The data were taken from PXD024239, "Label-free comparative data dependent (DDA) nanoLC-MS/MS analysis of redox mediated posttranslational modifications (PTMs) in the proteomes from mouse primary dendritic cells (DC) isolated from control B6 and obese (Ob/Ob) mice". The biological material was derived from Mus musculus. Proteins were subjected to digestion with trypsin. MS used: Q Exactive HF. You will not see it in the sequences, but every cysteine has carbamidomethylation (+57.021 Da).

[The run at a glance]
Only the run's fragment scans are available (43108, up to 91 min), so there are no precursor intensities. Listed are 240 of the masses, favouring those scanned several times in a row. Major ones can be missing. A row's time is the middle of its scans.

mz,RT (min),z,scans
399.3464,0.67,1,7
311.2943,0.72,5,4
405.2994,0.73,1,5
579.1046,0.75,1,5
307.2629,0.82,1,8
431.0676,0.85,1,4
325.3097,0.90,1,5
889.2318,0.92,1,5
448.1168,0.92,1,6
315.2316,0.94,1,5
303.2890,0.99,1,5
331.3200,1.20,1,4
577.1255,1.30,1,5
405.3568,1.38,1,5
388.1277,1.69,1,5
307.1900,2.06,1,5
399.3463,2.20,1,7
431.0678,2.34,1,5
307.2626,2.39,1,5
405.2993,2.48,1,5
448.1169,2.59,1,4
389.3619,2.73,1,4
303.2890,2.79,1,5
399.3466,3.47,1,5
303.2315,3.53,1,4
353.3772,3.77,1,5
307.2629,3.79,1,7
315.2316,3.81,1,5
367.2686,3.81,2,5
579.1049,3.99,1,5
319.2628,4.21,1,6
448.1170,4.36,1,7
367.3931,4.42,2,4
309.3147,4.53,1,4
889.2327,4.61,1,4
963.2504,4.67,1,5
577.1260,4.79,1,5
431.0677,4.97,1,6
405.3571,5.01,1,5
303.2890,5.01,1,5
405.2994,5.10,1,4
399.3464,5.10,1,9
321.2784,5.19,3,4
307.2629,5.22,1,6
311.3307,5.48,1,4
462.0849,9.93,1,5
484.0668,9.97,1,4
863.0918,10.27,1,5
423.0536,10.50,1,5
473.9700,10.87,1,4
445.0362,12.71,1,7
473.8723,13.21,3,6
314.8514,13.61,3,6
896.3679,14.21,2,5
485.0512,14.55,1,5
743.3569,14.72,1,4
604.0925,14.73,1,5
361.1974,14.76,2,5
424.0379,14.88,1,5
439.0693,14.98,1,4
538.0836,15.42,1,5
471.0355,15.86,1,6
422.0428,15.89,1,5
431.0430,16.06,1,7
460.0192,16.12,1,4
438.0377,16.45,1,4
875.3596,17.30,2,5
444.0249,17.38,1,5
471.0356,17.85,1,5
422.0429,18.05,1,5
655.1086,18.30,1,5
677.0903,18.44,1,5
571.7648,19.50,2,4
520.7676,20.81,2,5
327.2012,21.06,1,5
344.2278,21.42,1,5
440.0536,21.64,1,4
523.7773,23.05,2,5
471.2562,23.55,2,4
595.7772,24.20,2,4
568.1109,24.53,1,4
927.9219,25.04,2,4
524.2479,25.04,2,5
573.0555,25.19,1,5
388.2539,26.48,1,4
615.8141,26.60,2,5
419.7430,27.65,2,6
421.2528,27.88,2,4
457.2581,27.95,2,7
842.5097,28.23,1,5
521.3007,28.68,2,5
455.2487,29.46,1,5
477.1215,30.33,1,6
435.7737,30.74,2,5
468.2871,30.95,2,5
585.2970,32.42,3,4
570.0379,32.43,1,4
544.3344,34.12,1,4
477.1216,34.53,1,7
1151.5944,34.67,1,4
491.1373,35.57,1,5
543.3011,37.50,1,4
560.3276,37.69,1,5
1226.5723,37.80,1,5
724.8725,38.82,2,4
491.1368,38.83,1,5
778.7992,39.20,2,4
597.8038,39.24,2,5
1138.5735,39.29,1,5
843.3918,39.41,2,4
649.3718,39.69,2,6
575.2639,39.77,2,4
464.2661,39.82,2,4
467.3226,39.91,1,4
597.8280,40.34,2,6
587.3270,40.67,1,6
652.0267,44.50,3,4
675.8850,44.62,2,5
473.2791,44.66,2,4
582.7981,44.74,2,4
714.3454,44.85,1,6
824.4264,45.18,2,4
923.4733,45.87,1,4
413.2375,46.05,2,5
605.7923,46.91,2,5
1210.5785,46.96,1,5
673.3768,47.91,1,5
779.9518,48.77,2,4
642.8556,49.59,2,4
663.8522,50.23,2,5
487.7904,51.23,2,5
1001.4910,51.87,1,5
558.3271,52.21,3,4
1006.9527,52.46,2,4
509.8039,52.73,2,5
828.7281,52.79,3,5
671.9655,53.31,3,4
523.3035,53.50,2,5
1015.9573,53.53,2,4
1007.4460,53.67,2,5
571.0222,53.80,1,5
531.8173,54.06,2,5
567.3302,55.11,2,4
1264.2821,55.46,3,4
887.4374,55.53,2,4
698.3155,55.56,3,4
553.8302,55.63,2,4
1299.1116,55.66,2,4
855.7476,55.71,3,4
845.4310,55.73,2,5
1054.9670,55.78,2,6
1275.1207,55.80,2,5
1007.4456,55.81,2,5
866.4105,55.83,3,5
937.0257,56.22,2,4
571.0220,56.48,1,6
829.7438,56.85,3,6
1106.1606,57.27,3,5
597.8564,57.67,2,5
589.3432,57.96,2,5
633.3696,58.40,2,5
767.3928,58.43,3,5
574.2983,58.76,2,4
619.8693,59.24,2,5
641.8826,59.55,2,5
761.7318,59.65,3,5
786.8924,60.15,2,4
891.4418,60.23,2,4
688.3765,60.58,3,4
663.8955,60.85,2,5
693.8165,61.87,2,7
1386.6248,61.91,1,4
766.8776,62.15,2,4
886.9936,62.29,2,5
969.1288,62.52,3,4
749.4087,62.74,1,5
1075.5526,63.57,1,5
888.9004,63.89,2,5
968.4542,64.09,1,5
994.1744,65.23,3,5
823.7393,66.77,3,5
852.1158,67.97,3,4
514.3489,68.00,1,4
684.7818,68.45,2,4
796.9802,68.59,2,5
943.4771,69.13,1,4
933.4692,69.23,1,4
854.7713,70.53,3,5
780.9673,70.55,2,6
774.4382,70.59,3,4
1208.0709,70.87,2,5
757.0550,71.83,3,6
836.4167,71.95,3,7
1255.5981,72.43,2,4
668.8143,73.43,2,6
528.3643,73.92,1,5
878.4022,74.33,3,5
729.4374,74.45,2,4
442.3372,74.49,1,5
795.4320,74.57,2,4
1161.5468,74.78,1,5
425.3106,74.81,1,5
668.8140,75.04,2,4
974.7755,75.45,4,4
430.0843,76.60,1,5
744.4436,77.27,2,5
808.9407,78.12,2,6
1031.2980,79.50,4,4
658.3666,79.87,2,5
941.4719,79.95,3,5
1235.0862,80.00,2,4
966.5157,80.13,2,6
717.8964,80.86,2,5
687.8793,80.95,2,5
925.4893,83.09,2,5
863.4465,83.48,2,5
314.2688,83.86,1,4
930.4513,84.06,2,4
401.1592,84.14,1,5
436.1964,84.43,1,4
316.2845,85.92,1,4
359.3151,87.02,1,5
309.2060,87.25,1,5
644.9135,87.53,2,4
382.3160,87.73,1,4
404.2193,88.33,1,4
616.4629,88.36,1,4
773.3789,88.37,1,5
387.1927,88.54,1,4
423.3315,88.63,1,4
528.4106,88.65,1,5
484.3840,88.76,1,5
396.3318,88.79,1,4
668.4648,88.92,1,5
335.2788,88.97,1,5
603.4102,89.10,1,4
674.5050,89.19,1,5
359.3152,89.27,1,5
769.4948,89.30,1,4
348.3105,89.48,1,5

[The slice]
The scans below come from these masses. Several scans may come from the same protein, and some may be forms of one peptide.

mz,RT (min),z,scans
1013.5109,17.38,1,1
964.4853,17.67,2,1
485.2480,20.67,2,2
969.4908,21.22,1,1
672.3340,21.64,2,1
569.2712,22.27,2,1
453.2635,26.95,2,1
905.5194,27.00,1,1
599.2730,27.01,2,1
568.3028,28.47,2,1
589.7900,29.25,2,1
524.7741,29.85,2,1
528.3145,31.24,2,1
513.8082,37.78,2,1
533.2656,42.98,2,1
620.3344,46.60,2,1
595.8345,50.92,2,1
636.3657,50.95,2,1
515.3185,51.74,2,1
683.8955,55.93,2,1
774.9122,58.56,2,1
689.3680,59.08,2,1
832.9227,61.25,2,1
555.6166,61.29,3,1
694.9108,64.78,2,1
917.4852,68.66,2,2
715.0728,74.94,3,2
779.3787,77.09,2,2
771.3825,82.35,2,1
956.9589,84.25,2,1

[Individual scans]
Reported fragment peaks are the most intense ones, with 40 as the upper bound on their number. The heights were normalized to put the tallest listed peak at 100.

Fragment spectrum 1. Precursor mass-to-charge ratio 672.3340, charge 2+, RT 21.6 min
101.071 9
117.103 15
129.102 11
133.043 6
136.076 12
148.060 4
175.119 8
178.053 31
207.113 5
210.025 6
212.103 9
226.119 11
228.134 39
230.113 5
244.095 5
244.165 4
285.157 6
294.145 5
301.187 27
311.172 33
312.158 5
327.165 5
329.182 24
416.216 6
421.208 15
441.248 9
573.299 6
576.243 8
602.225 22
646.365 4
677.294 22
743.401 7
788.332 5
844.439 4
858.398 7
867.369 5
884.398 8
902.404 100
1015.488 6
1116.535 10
Ranked matches: {"VQTLPQTCDGPK": "very high, 99%"}
Annotation: Imm-Q 101.071; y1-H2O 129.102; Imm-C(cam) 133.043; int QT-H2O 212.103; int PQ 226.119; b2 228.134; int QT 230.113; y2 244.165; y3 301.187; b3-H2O 311.172; b3-NH3 312.158; int PQT 327.165; b3 329.182; y4 416.216; y5 576.243; int PQTCD 602.225; y6 677.294; y7-NH3 788.332; y8-H2O 884.398; y8 902.404; y9 1015.488; y10 1116.535

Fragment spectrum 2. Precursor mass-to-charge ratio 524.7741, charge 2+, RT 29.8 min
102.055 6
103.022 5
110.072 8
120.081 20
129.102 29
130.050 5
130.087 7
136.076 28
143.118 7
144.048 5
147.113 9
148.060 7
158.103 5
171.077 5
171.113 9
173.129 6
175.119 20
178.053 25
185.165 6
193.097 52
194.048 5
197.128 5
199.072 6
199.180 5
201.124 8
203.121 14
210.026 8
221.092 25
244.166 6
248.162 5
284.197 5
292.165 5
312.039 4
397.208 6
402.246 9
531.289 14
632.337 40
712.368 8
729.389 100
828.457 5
Ranked matches: {"GYVPTENLR": "very high, 99%"}
Annotation: Imm-E 102.055; Imm-Y 136.076; y1 175.119; a2 193.097; int VP 197.128; b2 221.092; a3 292.165; y3 402.246; y4 531.289; y5 632.337; y6-NH3 712.368; y6 729.389; y7 828.457

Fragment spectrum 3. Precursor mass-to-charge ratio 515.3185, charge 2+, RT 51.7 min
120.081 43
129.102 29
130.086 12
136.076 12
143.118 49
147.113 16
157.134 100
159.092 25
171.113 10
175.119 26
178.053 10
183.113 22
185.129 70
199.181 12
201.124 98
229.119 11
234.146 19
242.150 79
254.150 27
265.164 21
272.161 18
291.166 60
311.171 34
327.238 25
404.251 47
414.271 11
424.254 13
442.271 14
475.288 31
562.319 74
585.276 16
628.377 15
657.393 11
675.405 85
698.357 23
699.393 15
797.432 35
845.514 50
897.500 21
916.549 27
Ranked matches: {"IAGILSALGSK": "very high, 99%"}
Annotation: y1-H2O 129.102; y1-NH3 130.086; int GI-CO 143.118; y1 147.113; a2 157.134; int GI 171.113; int LS-H2O 183.113; b2 185.129; int LS 201.124; y2 234.146; b3 242.150; int LSA-H2O 254.150; int LSA 272.161; y3 291.166; y4 404.251; y5 475.288; y6 562.319; y7-H2O 657.393; y7 675.405; y9 845.514; y10 916.549

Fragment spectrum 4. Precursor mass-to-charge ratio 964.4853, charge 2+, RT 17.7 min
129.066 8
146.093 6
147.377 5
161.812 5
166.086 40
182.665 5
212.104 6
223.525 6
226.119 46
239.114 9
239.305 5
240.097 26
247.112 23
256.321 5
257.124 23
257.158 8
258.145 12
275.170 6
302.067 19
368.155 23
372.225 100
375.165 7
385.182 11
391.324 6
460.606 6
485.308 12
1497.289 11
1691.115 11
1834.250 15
Ranked matches: {"VM[Oxidation]QQQQQATQQQLPQK": "high, 85%"}
Annotation: b2 247.112; y2-NH3 258.145; y2 275.170; y3 372.225; b3 375.165; int QQQ 385.182; y4 485.308

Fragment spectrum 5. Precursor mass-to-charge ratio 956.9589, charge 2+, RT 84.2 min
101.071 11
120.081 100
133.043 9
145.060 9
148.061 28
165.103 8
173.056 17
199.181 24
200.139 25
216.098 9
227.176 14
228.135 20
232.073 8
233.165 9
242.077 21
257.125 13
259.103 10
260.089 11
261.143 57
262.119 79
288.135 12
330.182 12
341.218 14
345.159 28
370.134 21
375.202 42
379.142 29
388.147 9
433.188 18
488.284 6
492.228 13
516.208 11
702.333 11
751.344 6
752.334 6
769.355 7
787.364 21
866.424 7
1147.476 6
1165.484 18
Ranked matches: {"DGSQQTGLFCALFNLLE": "very high, 99%"}
Annotation: Imm-Q 101.071; Imm-F 120.081; Imm-C(cam) 133.043; a2 145.060; y1 148.061; b2 173.056; int LL-CO 199.181; int NL-CO 200.139; int SQ 216.098; int LL 227.176; int NL 228.135; int CA 232.073; b3-H2O 242.077; int QQ 257.125; b3 260.089; y2 261.143; int FN 262.119; int NLL 341.218; int CAL 345.159; b4-H2O 370.134; int LFN 375.202; int FCA 379.142; b4 388.147; int LFCA 492.228; b5 516.208; b8-H2O 769.355; b8 787.364; b11-H2O 1147.476; b11 1165.484

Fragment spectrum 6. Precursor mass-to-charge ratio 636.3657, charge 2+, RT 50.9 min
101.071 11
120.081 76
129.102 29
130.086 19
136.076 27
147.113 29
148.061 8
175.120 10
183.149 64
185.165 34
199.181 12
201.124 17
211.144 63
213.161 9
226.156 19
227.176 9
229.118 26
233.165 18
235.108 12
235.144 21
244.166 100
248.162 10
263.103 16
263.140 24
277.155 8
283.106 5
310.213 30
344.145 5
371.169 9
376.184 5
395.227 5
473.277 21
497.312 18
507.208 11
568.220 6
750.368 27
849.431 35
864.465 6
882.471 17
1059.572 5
Ranked matches: {"LVPLVYVEDPK": "very high, 99%"}
Annotation: y1-H2O 129.102; y1-NH3 130.086; Imm-Y 136.076; y1 147.113; a2 185.165; b2 213.161; y2-H2O 226.156; y2 244.166; b3 310.213; int VED 344.145; int PLVY 473.277; int YVED 507.208; y6 750.368; y7 849.431; y9 1059.572

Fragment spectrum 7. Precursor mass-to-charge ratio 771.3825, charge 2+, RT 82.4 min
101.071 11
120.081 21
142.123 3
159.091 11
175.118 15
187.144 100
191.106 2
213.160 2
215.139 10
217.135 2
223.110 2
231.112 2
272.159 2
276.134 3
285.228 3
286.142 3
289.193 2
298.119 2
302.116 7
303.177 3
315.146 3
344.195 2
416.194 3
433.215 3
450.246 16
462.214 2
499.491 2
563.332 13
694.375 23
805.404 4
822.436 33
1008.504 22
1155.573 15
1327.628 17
Ranked matches: {"TIGDFWQMIFQR": "very high, 99%"}
Annotation: Imm-Q 101.071; Imm-F 120.081; Imm-W 159.091; y1 175.118; a2 187.144; b2 215.139; b3 272.159; int FQ 276.134; int IGD 286.142; y2 303.177; int WQ 315.146; y3-NH3 433.215; y3 450.246; int FWQ 462.214; y4 563.332; y5 694.375; y6-NH3 805.404; y6 822.436; y7 1008.504; y8 1155.573; y10 1327.628

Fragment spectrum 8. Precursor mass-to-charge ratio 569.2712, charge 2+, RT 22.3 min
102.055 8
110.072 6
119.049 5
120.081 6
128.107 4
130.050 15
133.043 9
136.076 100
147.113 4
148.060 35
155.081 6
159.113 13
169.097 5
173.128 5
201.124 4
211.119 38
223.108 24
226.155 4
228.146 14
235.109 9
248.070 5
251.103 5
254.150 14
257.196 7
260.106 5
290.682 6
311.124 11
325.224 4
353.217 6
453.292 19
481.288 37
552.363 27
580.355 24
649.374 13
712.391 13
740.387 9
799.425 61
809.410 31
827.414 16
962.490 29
Ranked matches: {"ARPGVVCSYE": "very high, 99%"}
Annotation: Imm-E 102.055; y1-H2O 130.050; Imm-C(cam) 133.043; Imm-Y 136.076; y1 148.060; int PG 155.081; b2-NH3 211.119; int SY-CO 223.108; b2 228.146; int CS 248.070; int SY 251.103; int PGV 254.150; int VC 260.106; b6++ 290.682; y2 311.124; int PGVV 353.217; a5 453.292; b5 481.288; a6 552.363; b6 580.355; a7 712.391; b7 740.387; a8 799.425; b8-H2O 809.410; b8 827.414

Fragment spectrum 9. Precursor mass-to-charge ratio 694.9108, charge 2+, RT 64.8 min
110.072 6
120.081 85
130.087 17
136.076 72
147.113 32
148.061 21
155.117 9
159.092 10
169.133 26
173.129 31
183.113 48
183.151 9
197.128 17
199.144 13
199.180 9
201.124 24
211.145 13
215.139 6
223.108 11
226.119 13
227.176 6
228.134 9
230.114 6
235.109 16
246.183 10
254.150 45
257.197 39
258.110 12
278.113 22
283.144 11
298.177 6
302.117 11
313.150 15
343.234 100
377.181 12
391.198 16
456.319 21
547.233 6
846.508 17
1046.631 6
Ranked matches: {"LSAATVYNLLPVK": "very high, 99%"}
Annotation: y1-NH3 130.087; Imm-Y 136.076; y1 147.113; int PV-CO 169.133; a2 173.129; b2-H2O 183.113; int LP-CO 183.151; int PV 197.128; int LL-CO 199.180; b2 201.124; int LP 211.145; int LL 227.176; int NL 228.134; int SAA 230.114; y2 246.183; b3-H2O 254.150; int YN 278.113; y3 343.234; int VYN 377.181; int YNL 391.198; y4 456.319; y7 846.508; y9 1046.631

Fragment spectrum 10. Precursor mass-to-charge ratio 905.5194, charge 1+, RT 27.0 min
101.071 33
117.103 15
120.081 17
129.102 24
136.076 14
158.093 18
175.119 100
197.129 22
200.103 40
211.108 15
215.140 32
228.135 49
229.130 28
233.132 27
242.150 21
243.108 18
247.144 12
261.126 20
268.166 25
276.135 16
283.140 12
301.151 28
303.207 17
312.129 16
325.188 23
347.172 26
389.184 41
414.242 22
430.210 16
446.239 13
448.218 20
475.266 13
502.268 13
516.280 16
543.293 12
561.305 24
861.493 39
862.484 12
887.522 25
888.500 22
Ranked matches: {"LTAQFVAR": "very high, 99%"}
Annotation: Imm-Q 101.071; Imm-F 120.081; y1 175.119; b2 215.140; int TAQ-H2O 283.140; int TAQ 301.151; int AQF 347.172; b4 414.242; int AQFV 446.239; int TAQF 448.218; y4-NH3 475.266; b5-H2O 543.293; b5 561.305; precursor-H2O 887.522; precursor-NH3 888.500

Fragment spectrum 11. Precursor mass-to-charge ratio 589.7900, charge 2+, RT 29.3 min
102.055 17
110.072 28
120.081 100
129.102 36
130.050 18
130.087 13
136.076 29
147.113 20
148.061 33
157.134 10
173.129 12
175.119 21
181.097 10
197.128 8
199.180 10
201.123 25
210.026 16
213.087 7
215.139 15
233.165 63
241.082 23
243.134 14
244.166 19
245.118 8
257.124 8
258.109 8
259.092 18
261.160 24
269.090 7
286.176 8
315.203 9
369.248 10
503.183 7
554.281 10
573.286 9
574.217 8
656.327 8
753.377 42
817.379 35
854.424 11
Ranked matches: {"FLTPM[Oxidation]EEAPK": "very high, 99%"}
Annotation: Imm-E 102.055; Imm-F 120.081; y1-H2O 129.102; y1-NH3 130.087; y1 147.113; a2 233.165; y2 244.166; b2 261.160; y3 315.203; int PM[Oxidation]EE 503.183; y5 573.286; int PM[Oxidation]EEA 574.217; y6-CH4SO 656.327; y7-CH4SO 753.377; y7 817.379; y8-CH4SO 854.424

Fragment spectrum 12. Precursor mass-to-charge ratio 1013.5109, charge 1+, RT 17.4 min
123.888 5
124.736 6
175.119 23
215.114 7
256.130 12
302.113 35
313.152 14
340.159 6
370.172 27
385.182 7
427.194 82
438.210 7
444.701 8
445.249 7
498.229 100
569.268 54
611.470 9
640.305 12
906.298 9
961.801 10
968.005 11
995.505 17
Ranked matches: {"[Acetyl]-AAAGGGAAAAAGR": "very high, 99%"}
Annotation: y1 175.119; b3 256.130; b4 313.152; b5 370.172; b6 427.194; y5 445.249; b7 498.229; b8 569.268; b9 640.305; precursor-H2O 995.505

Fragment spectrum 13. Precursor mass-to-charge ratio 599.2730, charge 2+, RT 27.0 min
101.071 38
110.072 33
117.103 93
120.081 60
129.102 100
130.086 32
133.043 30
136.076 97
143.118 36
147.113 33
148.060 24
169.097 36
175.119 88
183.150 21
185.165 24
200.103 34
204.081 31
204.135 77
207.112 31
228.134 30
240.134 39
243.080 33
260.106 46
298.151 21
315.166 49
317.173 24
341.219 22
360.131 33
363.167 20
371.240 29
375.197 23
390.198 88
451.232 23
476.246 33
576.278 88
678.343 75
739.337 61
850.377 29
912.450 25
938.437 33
Ranked matches: {"VCAQYWGEGK": "very high, 99%"}
Annotation: Imm-Q 101.071; y1-H2O 129.102; y1-NH3 130.086; Imm-C(cam) 133.043; Imm-Y 136.076; y1 147.113; y2 204.135; b2 260.106; y3-H2O 315.166; int CAQ 360.131; int AQY 363.167; y4 390.198; y5 576.278; y6 739.337; y7-NH3 850.377; y8 938.437

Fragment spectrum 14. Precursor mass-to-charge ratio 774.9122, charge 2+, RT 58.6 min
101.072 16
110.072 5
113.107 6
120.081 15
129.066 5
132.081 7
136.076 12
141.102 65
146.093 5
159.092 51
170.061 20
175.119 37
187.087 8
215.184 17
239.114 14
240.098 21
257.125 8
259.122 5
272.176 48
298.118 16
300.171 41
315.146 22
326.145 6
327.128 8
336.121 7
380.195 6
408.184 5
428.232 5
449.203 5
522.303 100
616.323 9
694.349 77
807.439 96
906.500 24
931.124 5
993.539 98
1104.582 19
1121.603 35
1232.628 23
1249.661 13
Ranked matches: {"IWQQSVIGDYLAR": "very high, 99%"}
Annotation: Imm-Q 101.072; Imm-Y 136.076; Imm-W 159.092; y1 175.119; int QQ 257.125; a2 272.176; b2 300.171; int WQ 315.146; int GDY 336.121; b3 428.232; int IGDY 449.203; y4 522.303; y11-H2O++ 616.323; y6 694.349; y7 807.439; y8 906.500; y9 993.539; y10-NH3 1104.582; y10 1121.603; y11-NH3 1232.628; y11 1249.661

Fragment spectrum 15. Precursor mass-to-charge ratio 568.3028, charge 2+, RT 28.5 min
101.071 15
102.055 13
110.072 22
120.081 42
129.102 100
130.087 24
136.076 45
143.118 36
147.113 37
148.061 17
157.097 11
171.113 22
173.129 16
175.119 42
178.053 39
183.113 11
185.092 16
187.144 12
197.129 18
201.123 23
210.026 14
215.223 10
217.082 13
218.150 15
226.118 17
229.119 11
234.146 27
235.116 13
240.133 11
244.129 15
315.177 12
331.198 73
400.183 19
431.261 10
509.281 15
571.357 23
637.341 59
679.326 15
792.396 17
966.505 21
Ranked matches: {"KDIDSFVPSK": "high, 90%"}
Annotation: Imm-F 120.081; y1-H2O 129.102; y1-NH3 130.087; y1 147.113; b2-H2O 226.118; y2 234.146; b2 244.129; y3 331.198

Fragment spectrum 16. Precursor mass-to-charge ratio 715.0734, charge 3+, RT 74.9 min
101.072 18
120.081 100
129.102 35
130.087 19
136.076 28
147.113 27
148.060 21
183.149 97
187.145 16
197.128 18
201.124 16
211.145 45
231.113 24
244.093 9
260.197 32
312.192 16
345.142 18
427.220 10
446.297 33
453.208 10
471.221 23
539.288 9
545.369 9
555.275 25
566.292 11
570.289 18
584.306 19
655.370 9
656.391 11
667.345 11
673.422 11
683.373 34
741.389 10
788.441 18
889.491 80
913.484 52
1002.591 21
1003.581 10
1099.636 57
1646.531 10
Ranked matches: {"LN[Deamidated]GQGLVFTLPLTDQVSVIK": "very high, 99%"}
Annotation: Imm-Q 101.072; Imm-F 120.081; y1-H2O 129.102; y1-NH3 130.087; y1 147.113; int LP-CO 183.149; a2 201.124; int LP 211.145; int DQ 244.093; y2 260.197; int TLP 312.192; int TDQ 345.142; int PLTD 427.220; y4 446.297; b5-H2O 453.208; b5 471.221; y5 545.369; int PLTDQ 555.275; b6-H2O 566.292; b6 584.306; y6-NH3 656.391; y6 673.422; b7 683.373; y7 788.441; y8 889.491; b9-H2O 913.484; y9 1002.591; y10 1099.636

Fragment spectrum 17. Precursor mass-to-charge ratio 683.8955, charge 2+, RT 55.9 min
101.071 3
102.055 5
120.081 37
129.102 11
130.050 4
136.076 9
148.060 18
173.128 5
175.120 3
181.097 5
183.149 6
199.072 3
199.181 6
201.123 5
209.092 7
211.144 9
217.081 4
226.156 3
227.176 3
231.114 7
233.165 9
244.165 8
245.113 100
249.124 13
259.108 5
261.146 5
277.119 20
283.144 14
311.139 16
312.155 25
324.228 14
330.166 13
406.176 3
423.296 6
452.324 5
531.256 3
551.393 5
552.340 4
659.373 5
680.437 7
Ranked matches: {"DTIIKPLLVEPE": "very low, 35%"}
Annotation: Imm-E 102.055; y1-H2O 130.050; y1 148.060; b2-H2O 199.072; b2 217.081; y2 245.113; b3-H2O 312.155; int PLL 324.228; b3 330.166; int PLLV 423.296; int IIKP 452.324; int PLLVE 552.340

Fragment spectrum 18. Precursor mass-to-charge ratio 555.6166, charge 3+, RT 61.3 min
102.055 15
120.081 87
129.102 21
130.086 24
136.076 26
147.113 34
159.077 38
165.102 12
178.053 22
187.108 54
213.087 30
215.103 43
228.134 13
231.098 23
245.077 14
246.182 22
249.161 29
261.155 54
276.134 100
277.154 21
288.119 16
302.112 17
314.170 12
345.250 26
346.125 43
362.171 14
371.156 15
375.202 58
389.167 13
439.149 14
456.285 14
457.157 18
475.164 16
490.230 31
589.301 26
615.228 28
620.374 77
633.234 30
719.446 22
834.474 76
Ranked matches: {"SAETEDVVDVFQVVK": "very high, 99%"}
Annotation: Imm-E 102.055; Imm-F 120.081; y1-H2O 129.102; y1-NH3 130.086; y1 147.113; b2 159.077; int DV-CO 187.108; int ET-H2O 213.087; int DV 215.103; int QV 228.134; int ET 231.098; int ED 245.077; y2 246.182; int FQ 276.134; b3 288.119; int DVV 314.170; y3 345.250; int TED 346.125; int DVF 362.171; b4-H2O 371.156; int VFQ 375.202; b4 389.167; y4-NH3 456.285; int ETED 475.164; int DVFQ 490.230; b6-H2O 615.228; y5 620.374; b6 633.234; y6 719.446; y7 834.474

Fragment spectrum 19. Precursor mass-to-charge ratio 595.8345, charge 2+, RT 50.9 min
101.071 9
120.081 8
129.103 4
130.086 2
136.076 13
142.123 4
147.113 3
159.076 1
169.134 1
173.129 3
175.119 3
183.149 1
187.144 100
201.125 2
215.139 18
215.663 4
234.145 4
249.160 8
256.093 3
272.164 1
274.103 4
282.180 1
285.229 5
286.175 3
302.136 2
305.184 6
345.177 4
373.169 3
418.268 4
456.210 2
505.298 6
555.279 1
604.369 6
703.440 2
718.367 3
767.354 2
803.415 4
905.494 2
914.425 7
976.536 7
Ranked matches: {"TIASDVVSLASK": "very high, 99%"}
Annotation: y1-H2O 129.103; y1-NH3 130.086; y1 147.113; int AS 159.076; int SL-CO 173.129; a2 187.144; int SL 201.125; b2 215.139; y2 234.145; int ASD-H2O 256.093; int ASD 274.103; b3 286.175; int SDV 302.136; y3 305.184; y4 418.268; y5 505.298; y6 604.369; y7 703.440; y9 905.494; y10 976.536

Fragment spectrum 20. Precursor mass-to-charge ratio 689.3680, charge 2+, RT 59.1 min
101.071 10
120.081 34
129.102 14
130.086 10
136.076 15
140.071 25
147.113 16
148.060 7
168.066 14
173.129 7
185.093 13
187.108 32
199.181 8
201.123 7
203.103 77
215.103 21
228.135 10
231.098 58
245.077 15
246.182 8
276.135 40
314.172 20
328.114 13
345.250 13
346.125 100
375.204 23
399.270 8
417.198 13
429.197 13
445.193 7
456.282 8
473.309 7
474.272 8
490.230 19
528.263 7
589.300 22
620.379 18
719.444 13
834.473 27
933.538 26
Compared with scan 18, the neutral mass is about 287.11 Da lighter. Recurring here: that scan's y1, y2, y3, y5, y6 and y7. Moved by the same mass: that scan's b6 to 346.125 (b3 here).
Ranked matches: {"TEDVVDVFQVVK": "very high, 99%"}
Annotation: Imm-Q 101.071; Imm-F 120.081; y1-H2O 129.102; y1-NH3 130.086; y1 147.113; int DV-CO 187.108; a2 203.103; int DV 215.103; int QV 228.135; b2 231.098; int ED 245.077; y2 246.182; int FQ 276.135; int DVV 314.172; b3-H2O 328.114; y3 345.250; b3 346.125; int VFQ 375.204; a4 417.198; int DVVD 429.197; b4 445.193; y4-NH3 456.282; y4 473.309; int VFQV 474.272; int DVFQ 490.230; y5 620.379; y6 719.444; y7 834.473; y8 933.538

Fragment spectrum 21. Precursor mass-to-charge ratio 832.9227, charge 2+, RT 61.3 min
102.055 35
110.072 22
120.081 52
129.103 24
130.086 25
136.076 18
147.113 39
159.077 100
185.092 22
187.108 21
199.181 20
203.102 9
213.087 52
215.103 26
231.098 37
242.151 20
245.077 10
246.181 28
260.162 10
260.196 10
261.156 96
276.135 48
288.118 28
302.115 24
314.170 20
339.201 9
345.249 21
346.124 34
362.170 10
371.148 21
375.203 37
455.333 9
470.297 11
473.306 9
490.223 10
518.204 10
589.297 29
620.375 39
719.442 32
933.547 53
Same neutral mass as scan 18, at another charge and at about the same time. Recurring here: scan 18's b2, b3, y1, y2, y3, y5 and y6.
Ranked matches: {"SAETEDVVDVFQVVK": "very high, 99%"}
Annotation: Imm-E 102.055; Imm-F 120.081; y1-H2O 129.103; y1-NH3 130.086; y1 147.113; b2 159.077; y2 246.181; b3 288.118; int DVV 314.170; y3 345.249; int TED 346.124; int DVF 362.170; int VFQ 375.203; y4 473.306; b5 518.204; y5 620.375; y6 719.442; y8 933.547

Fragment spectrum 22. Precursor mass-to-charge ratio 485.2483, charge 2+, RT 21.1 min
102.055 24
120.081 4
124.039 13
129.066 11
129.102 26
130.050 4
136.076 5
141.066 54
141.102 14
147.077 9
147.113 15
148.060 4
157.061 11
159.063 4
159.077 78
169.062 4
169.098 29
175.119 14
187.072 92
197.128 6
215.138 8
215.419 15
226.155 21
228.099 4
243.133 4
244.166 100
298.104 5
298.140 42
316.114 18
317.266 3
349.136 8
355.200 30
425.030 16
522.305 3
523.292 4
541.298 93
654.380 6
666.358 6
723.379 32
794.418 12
Ranked matches: {"GEELPAEPK": "very high, 98%"}
Annotation: Imm-E 102.055; y1-H2O 129.102; int PA-CO 141.102; y1 147.113; a2 159.077; b2-H2O 169.062; int PA 169.098; b2 187.072; int EL-CO 215.138; y2-H2O 226.155; int EL 243.133; y2 244.166; b3-H2O 298.104; int PAE 298.140; b3 316.114; y3-H2O 355.200; y5-H2O 523.292; y5 541.298; y6 654.380

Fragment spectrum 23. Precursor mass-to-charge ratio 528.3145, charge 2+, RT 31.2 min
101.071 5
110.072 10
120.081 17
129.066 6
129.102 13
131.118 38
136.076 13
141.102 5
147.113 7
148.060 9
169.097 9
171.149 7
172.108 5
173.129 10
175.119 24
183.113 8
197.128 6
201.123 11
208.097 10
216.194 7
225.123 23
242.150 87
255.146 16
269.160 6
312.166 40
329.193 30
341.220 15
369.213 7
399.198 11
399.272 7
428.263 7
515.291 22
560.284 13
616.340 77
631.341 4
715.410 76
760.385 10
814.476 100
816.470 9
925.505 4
Ranked matches: {"LQVVTSVPGR": "very high, 99%"}
Annotation: Imm-Q 101.071; int VT-CO 173.129; y1 175.119; int VT-H2O 183.113; int VP 197.128; int VT 201.123; b2-NH3 225.123; b2 242.150; y3-NH3 312.166; y3 329.193; b3 341.220; y4 428.263; y5 515.291; y6 616.340; y7 715.410; y8 814.476; y9-NH3 925.505

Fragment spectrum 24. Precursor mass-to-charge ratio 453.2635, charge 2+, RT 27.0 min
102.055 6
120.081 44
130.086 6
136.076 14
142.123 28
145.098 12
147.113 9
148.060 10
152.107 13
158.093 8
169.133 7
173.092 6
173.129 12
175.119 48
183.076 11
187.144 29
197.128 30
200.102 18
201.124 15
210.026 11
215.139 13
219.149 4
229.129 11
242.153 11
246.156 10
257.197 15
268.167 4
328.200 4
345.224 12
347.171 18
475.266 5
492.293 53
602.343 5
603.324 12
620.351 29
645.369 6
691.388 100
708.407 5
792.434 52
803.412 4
Ranked matches: {"LTAQFVAR": "very high, 99%"}
Annotation: Imm-F 120.081; int TA-CO 145.098; y1-NH3 158.093; int TA 173.092; y1 175.119; a2 187.144; b2-H2O 197.128; int AQ 200.102; b2 215.139; y2-NH3 229.129; y2 246.156; b3-H2O 268.167; y3-NH3 328.200; y3 345.224; int AQF 347.171; y4-NH3 475.266; y4 492.293; y5-NH3 603.324; y5 620.351; y6 691.388; y7 792.434

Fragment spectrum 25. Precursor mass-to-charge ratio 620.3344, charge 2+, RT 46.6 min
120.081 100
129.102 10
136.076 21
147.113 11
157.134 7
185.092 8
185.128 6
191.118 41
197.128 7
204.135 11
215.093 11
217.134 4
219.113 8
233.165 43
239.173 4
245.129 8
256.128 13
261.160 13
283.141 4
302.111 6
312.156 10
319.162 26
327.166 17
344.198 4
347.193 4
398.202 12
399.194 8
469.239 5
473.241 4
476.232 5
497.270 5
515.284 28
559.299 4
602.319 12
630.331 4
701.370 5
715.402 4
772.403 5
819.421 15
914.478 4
Ranked matches: {"IFYTLSPVDGK": "very high, 99%"}
Annotation: Imm-F 120.081; y1-H2O 129.102; Imm-Y 136.076; y1 147.113; int SP 185.092; int PV 197.128; y2 204.135; a2 233.165; b2 261.160; int PVD 312.156; y3 319.162; y5-H2O 497.270; y5 515.284; y6 602.319; y7 715.402

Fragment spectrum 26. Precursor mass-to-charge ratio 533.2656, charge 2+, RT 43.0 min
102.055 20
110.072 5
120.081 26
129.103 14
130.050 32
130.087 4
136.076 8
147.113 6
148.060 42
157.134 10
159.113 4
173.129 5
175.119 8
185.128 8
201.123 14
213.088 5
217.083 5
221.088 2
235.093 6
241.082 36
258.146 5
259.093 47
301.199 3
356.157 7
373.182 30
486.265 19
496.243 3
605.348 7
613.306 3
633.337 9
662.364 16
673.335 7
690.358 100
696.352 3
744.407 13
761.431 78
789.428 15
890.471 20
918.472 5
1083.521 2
Ranked matches: {"RTDIFGVEE": "very high, 99%"}
Annotation: Imm-E 102.055; Imm-F 120.081; y1-H2O 130.050; y1 148.060; int TD 217.083; y2-H2O 259.093; b3-NH3 356.157; b3 373.182; b4 486.265; b5 633.337; a6 662.364; b6-NH3 673.335; b6 690.358; a7 761.431; b7 789.428; a8 890.471; b8 918.472

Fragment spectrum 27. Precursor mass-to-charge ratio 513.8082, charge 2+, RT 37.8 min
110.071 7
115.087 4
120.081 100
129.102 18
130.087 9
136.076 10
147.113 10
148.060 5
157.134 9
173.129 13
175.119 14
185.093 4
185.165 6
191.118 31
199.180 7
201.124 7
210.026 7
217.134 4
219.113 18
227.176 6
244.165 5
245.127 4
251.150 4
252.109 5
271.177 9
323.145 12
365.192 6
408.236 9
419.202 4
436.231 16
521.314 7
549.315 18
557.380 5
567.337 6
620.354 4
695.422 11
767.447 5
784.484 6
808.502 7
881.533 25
Ranked matches: {"FALANHLIK": "low, 55%"}
Annotation: Imm-H 110.071; Imm-F 120.081; y1-H2O 129.102; y1-NH3 130.087; y1 147.113; a2 191.118; int LI-CO 199.180; b2 219.113; int LI 227.176; int HL 251.150; int NH 252.109; int ANH 323.145; int NHL 365.192; int LANH 436.231; y6 695.422; y7 808.502

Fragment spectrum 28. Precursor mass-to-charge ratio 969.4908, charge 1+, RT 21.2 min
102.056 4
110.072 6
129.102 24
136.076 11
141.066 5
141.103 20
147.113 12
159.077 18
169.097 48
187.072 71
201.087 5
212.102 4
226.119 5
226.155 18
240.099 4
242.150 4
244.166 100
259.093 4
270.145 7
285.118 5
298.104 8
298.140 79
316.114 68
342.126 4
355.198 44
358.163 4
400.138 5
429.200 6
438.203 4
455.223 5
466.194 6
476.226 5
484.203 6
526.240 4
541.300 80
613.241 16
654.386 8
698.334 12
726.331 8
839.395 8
The same neutral mass as scan 22, at another charge and at about the same time. The peaks in common include that scan's b2, b3, y1, y2, y5 and y6.
Ranked matches: {"GEELPAEPK": "very high, 99%"}
Annotation: Imm-E 102.056; y1-H2O 129.102; int PA-CO 141.103; y1 147.113; a2 159.077; int PA 169.097; b2 187.072; int AE 201.087; y2-H2O 226.155; y2 244.166; int EE 259.093; int PAE 298.140; b3 316.114; y3-H2O 355.198; b4 429.200; y5 541.300; y6 654.386; a7 698.334; b7 726.331

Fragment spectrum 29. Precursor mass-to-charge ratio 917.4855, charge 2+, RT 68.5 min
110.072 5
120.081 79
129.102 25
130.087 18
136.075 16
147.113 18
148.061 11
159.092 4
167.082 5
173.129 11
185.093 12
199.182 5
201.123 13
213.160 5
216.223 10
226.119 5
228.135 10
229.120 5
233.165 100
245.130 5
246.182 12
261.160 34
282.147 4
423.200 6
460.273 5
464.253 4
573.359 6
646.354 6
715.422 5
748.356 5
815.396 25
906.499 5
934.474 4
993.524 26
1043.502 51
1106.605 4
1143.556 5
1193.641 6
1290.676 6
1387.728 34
Ranked matches: {"FIADPPSISAFDLDVVK": "very high, 99%"}
Annotation: Imm-F 120.081; y1-H2O 129.102; y1-NH3 130.087; y1 147.113; int PS-H2O 167.082; int SI-CO 173.129; int PS 185.093; int SI 201.123; a2 233.165; y2 246.182; b2 261.160; int PPS 282.147; y4 460.273; y5 573.359; y8 906.499; y9 993.524; y10 1106.605; y11 1193.641; y12 1290.676; y13 1387.728

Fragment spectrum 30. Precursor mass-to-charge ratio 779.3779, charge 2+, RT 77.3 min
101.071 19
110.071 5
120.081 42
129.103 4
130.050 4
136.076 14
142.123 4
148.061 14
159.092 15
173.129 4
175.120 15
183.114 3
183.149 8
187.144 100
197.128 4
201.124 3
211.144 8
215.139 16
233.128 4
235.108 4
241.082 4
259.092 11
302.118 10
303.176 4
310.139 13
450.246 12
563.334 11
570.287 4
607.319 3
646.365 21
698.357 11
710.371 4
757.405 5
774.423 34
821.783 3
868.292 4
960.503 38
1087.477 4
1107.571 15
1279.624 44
Compared with scan 7, the neutral mass is about 15.99 Da heavier. Recurring here: that scan's b2, y1, y2, y3 and y4. Shifted by that mass: scan 7's y5 to 710.371.
Ranked matches: {"TIGDFWQM[Oxidation]IFQR": "very high, 99%"}
Annotation: Imm-Q 101.071; Imm-F 120.081; Imm-W 159.092; y1 175.120; a2 187.144; b2-H2O 197.128; b2 215.139; y2 303.176; y3 450.246; y4 563.334; y5-CH4SO 646.365; y5 710.371; y6-CH4SO 774.423; y7-CH4SO 960.503; y8-CH4SO 1107.571; y10-CH4SO 1279.624

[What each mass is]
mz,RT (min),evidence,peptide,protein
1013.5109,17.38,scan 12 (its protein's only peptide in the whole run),[Acetyl]-AAAGGGAAAAAGR,Rab21 (rests on one peptide)
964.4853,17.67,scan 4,VM[Oxidation]QQQQQATQQQLPQK,Sf3a1
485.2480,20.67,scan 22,GEELPAEPK,Ptprc
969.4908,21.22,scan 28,GEELPAEPK,Ptprc
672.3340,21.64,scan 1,VQTLPQTCDGPK,"A2M of Bos taurus, a contaminant"
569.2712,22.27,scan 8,ARPGVVCSYE,Ptprc
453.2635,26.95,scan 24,LTAQFVAR,Sf3a1
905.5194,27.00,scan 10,LTAQFVAR,Sf3a1
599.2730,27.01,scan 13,VCAQYWGEGK,Ptprc
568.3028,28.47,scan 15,KDIDSFVPSK,Dlat
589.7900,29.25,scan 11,FLTPM[Oxidation]EEAPK,Arhgdia
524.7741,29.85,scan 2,GYVPTENLR,Abce1
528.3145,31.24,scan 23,LQVVTSVPGR,Gsr
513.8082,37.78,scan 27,FALANHLIK (uncertain),"Ehd3 (or a close relative), if the peptide is right"
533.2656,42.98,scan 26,RTDIFGVEE,Sf3a1
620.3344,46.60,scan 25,IFYTLSPVDGK,Ehd3
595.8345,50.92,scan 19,TIASDVVSLASK,Dlat
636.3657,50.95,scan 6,LVPLVYVEDPK,"A2M of Bos taurus, a contaminant"
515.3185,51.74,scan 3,IAGILSALGSK,Gsr
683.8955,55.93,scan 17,DTIIKPLLVEPE (only a guess),"A2M of Bos taurus, a contaminant, if the peptide is right"
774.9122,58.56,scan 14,IWQQSVIGDYLAR,Ubtf
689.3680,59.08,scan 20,TEDVVDVFQVVK,Ptprc
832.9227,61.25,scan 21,SAETEDVVDVFQVVK,Ptprc
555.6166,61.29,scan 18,SAETEDVVDVFQVVK,Ptprc
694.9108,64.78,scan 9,LSAATVYNLLPVK,"A2M of Bos taurus, a contaminant"
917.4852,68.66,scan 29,FIADPPSISAFDLDVVK,Sf3a1
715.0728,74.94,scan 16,LN[Deamidated]GQGLVFTLPLTDQVSVIK,Sf3a1
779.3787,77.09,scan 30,TIGDFWQM[Oxidation]IFQR,Ptprc
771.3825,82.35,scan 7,TIGDFWQMIFQR,Ptprc
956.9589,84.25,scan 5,DGSQQTGLFCALFNLLE,Ptprc

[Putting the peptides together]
- Scans 1, 6 and 9: 3 peptides of Alpha-2-macroglobulin (A2M, Q7SIH1, Bos taurus), a common contaminant. These scans cover residues 161-171, 613-625 and 1382-1393 of its 1510 residues. Scan 17 may belong here too.
- Scans 3 and 23: 2 peptides of Glutathione reductase, mitochondrial (Gsr, P47791). These scans cover residues 224-234 and 285-294 of its 500 residues.
- Scans 4, 10, 16, 24, 26 and 29: 5 peptides of Splicing factor 3A subunit 1 (Sf3a1, Q8K4Z5). These scans cover residues 116-131, 152-176, 471-479 and 720-739 of its 791 residues.
- Scans 5, 7, 8, 13, 18, 20, 21, 22, 28 and 30: 7 peptides of Receptor-type tyrosine-protein phosphatase C (Ptprc, P06800). These scans cover residues 1031-1042, 1060-1069, 1116-1124, 1159-1190 and 1195-1204 of its 1293 residues.
- Scans 15 and 19: 2 peptides of Dihydrolipoyllysine-residue acetyltransferase component of pyruvate dehydrogenase complex, mitochondrial (Dlat, Q8BMF4). These scans cover residues 382-391 and 531-542 of its 642 residues.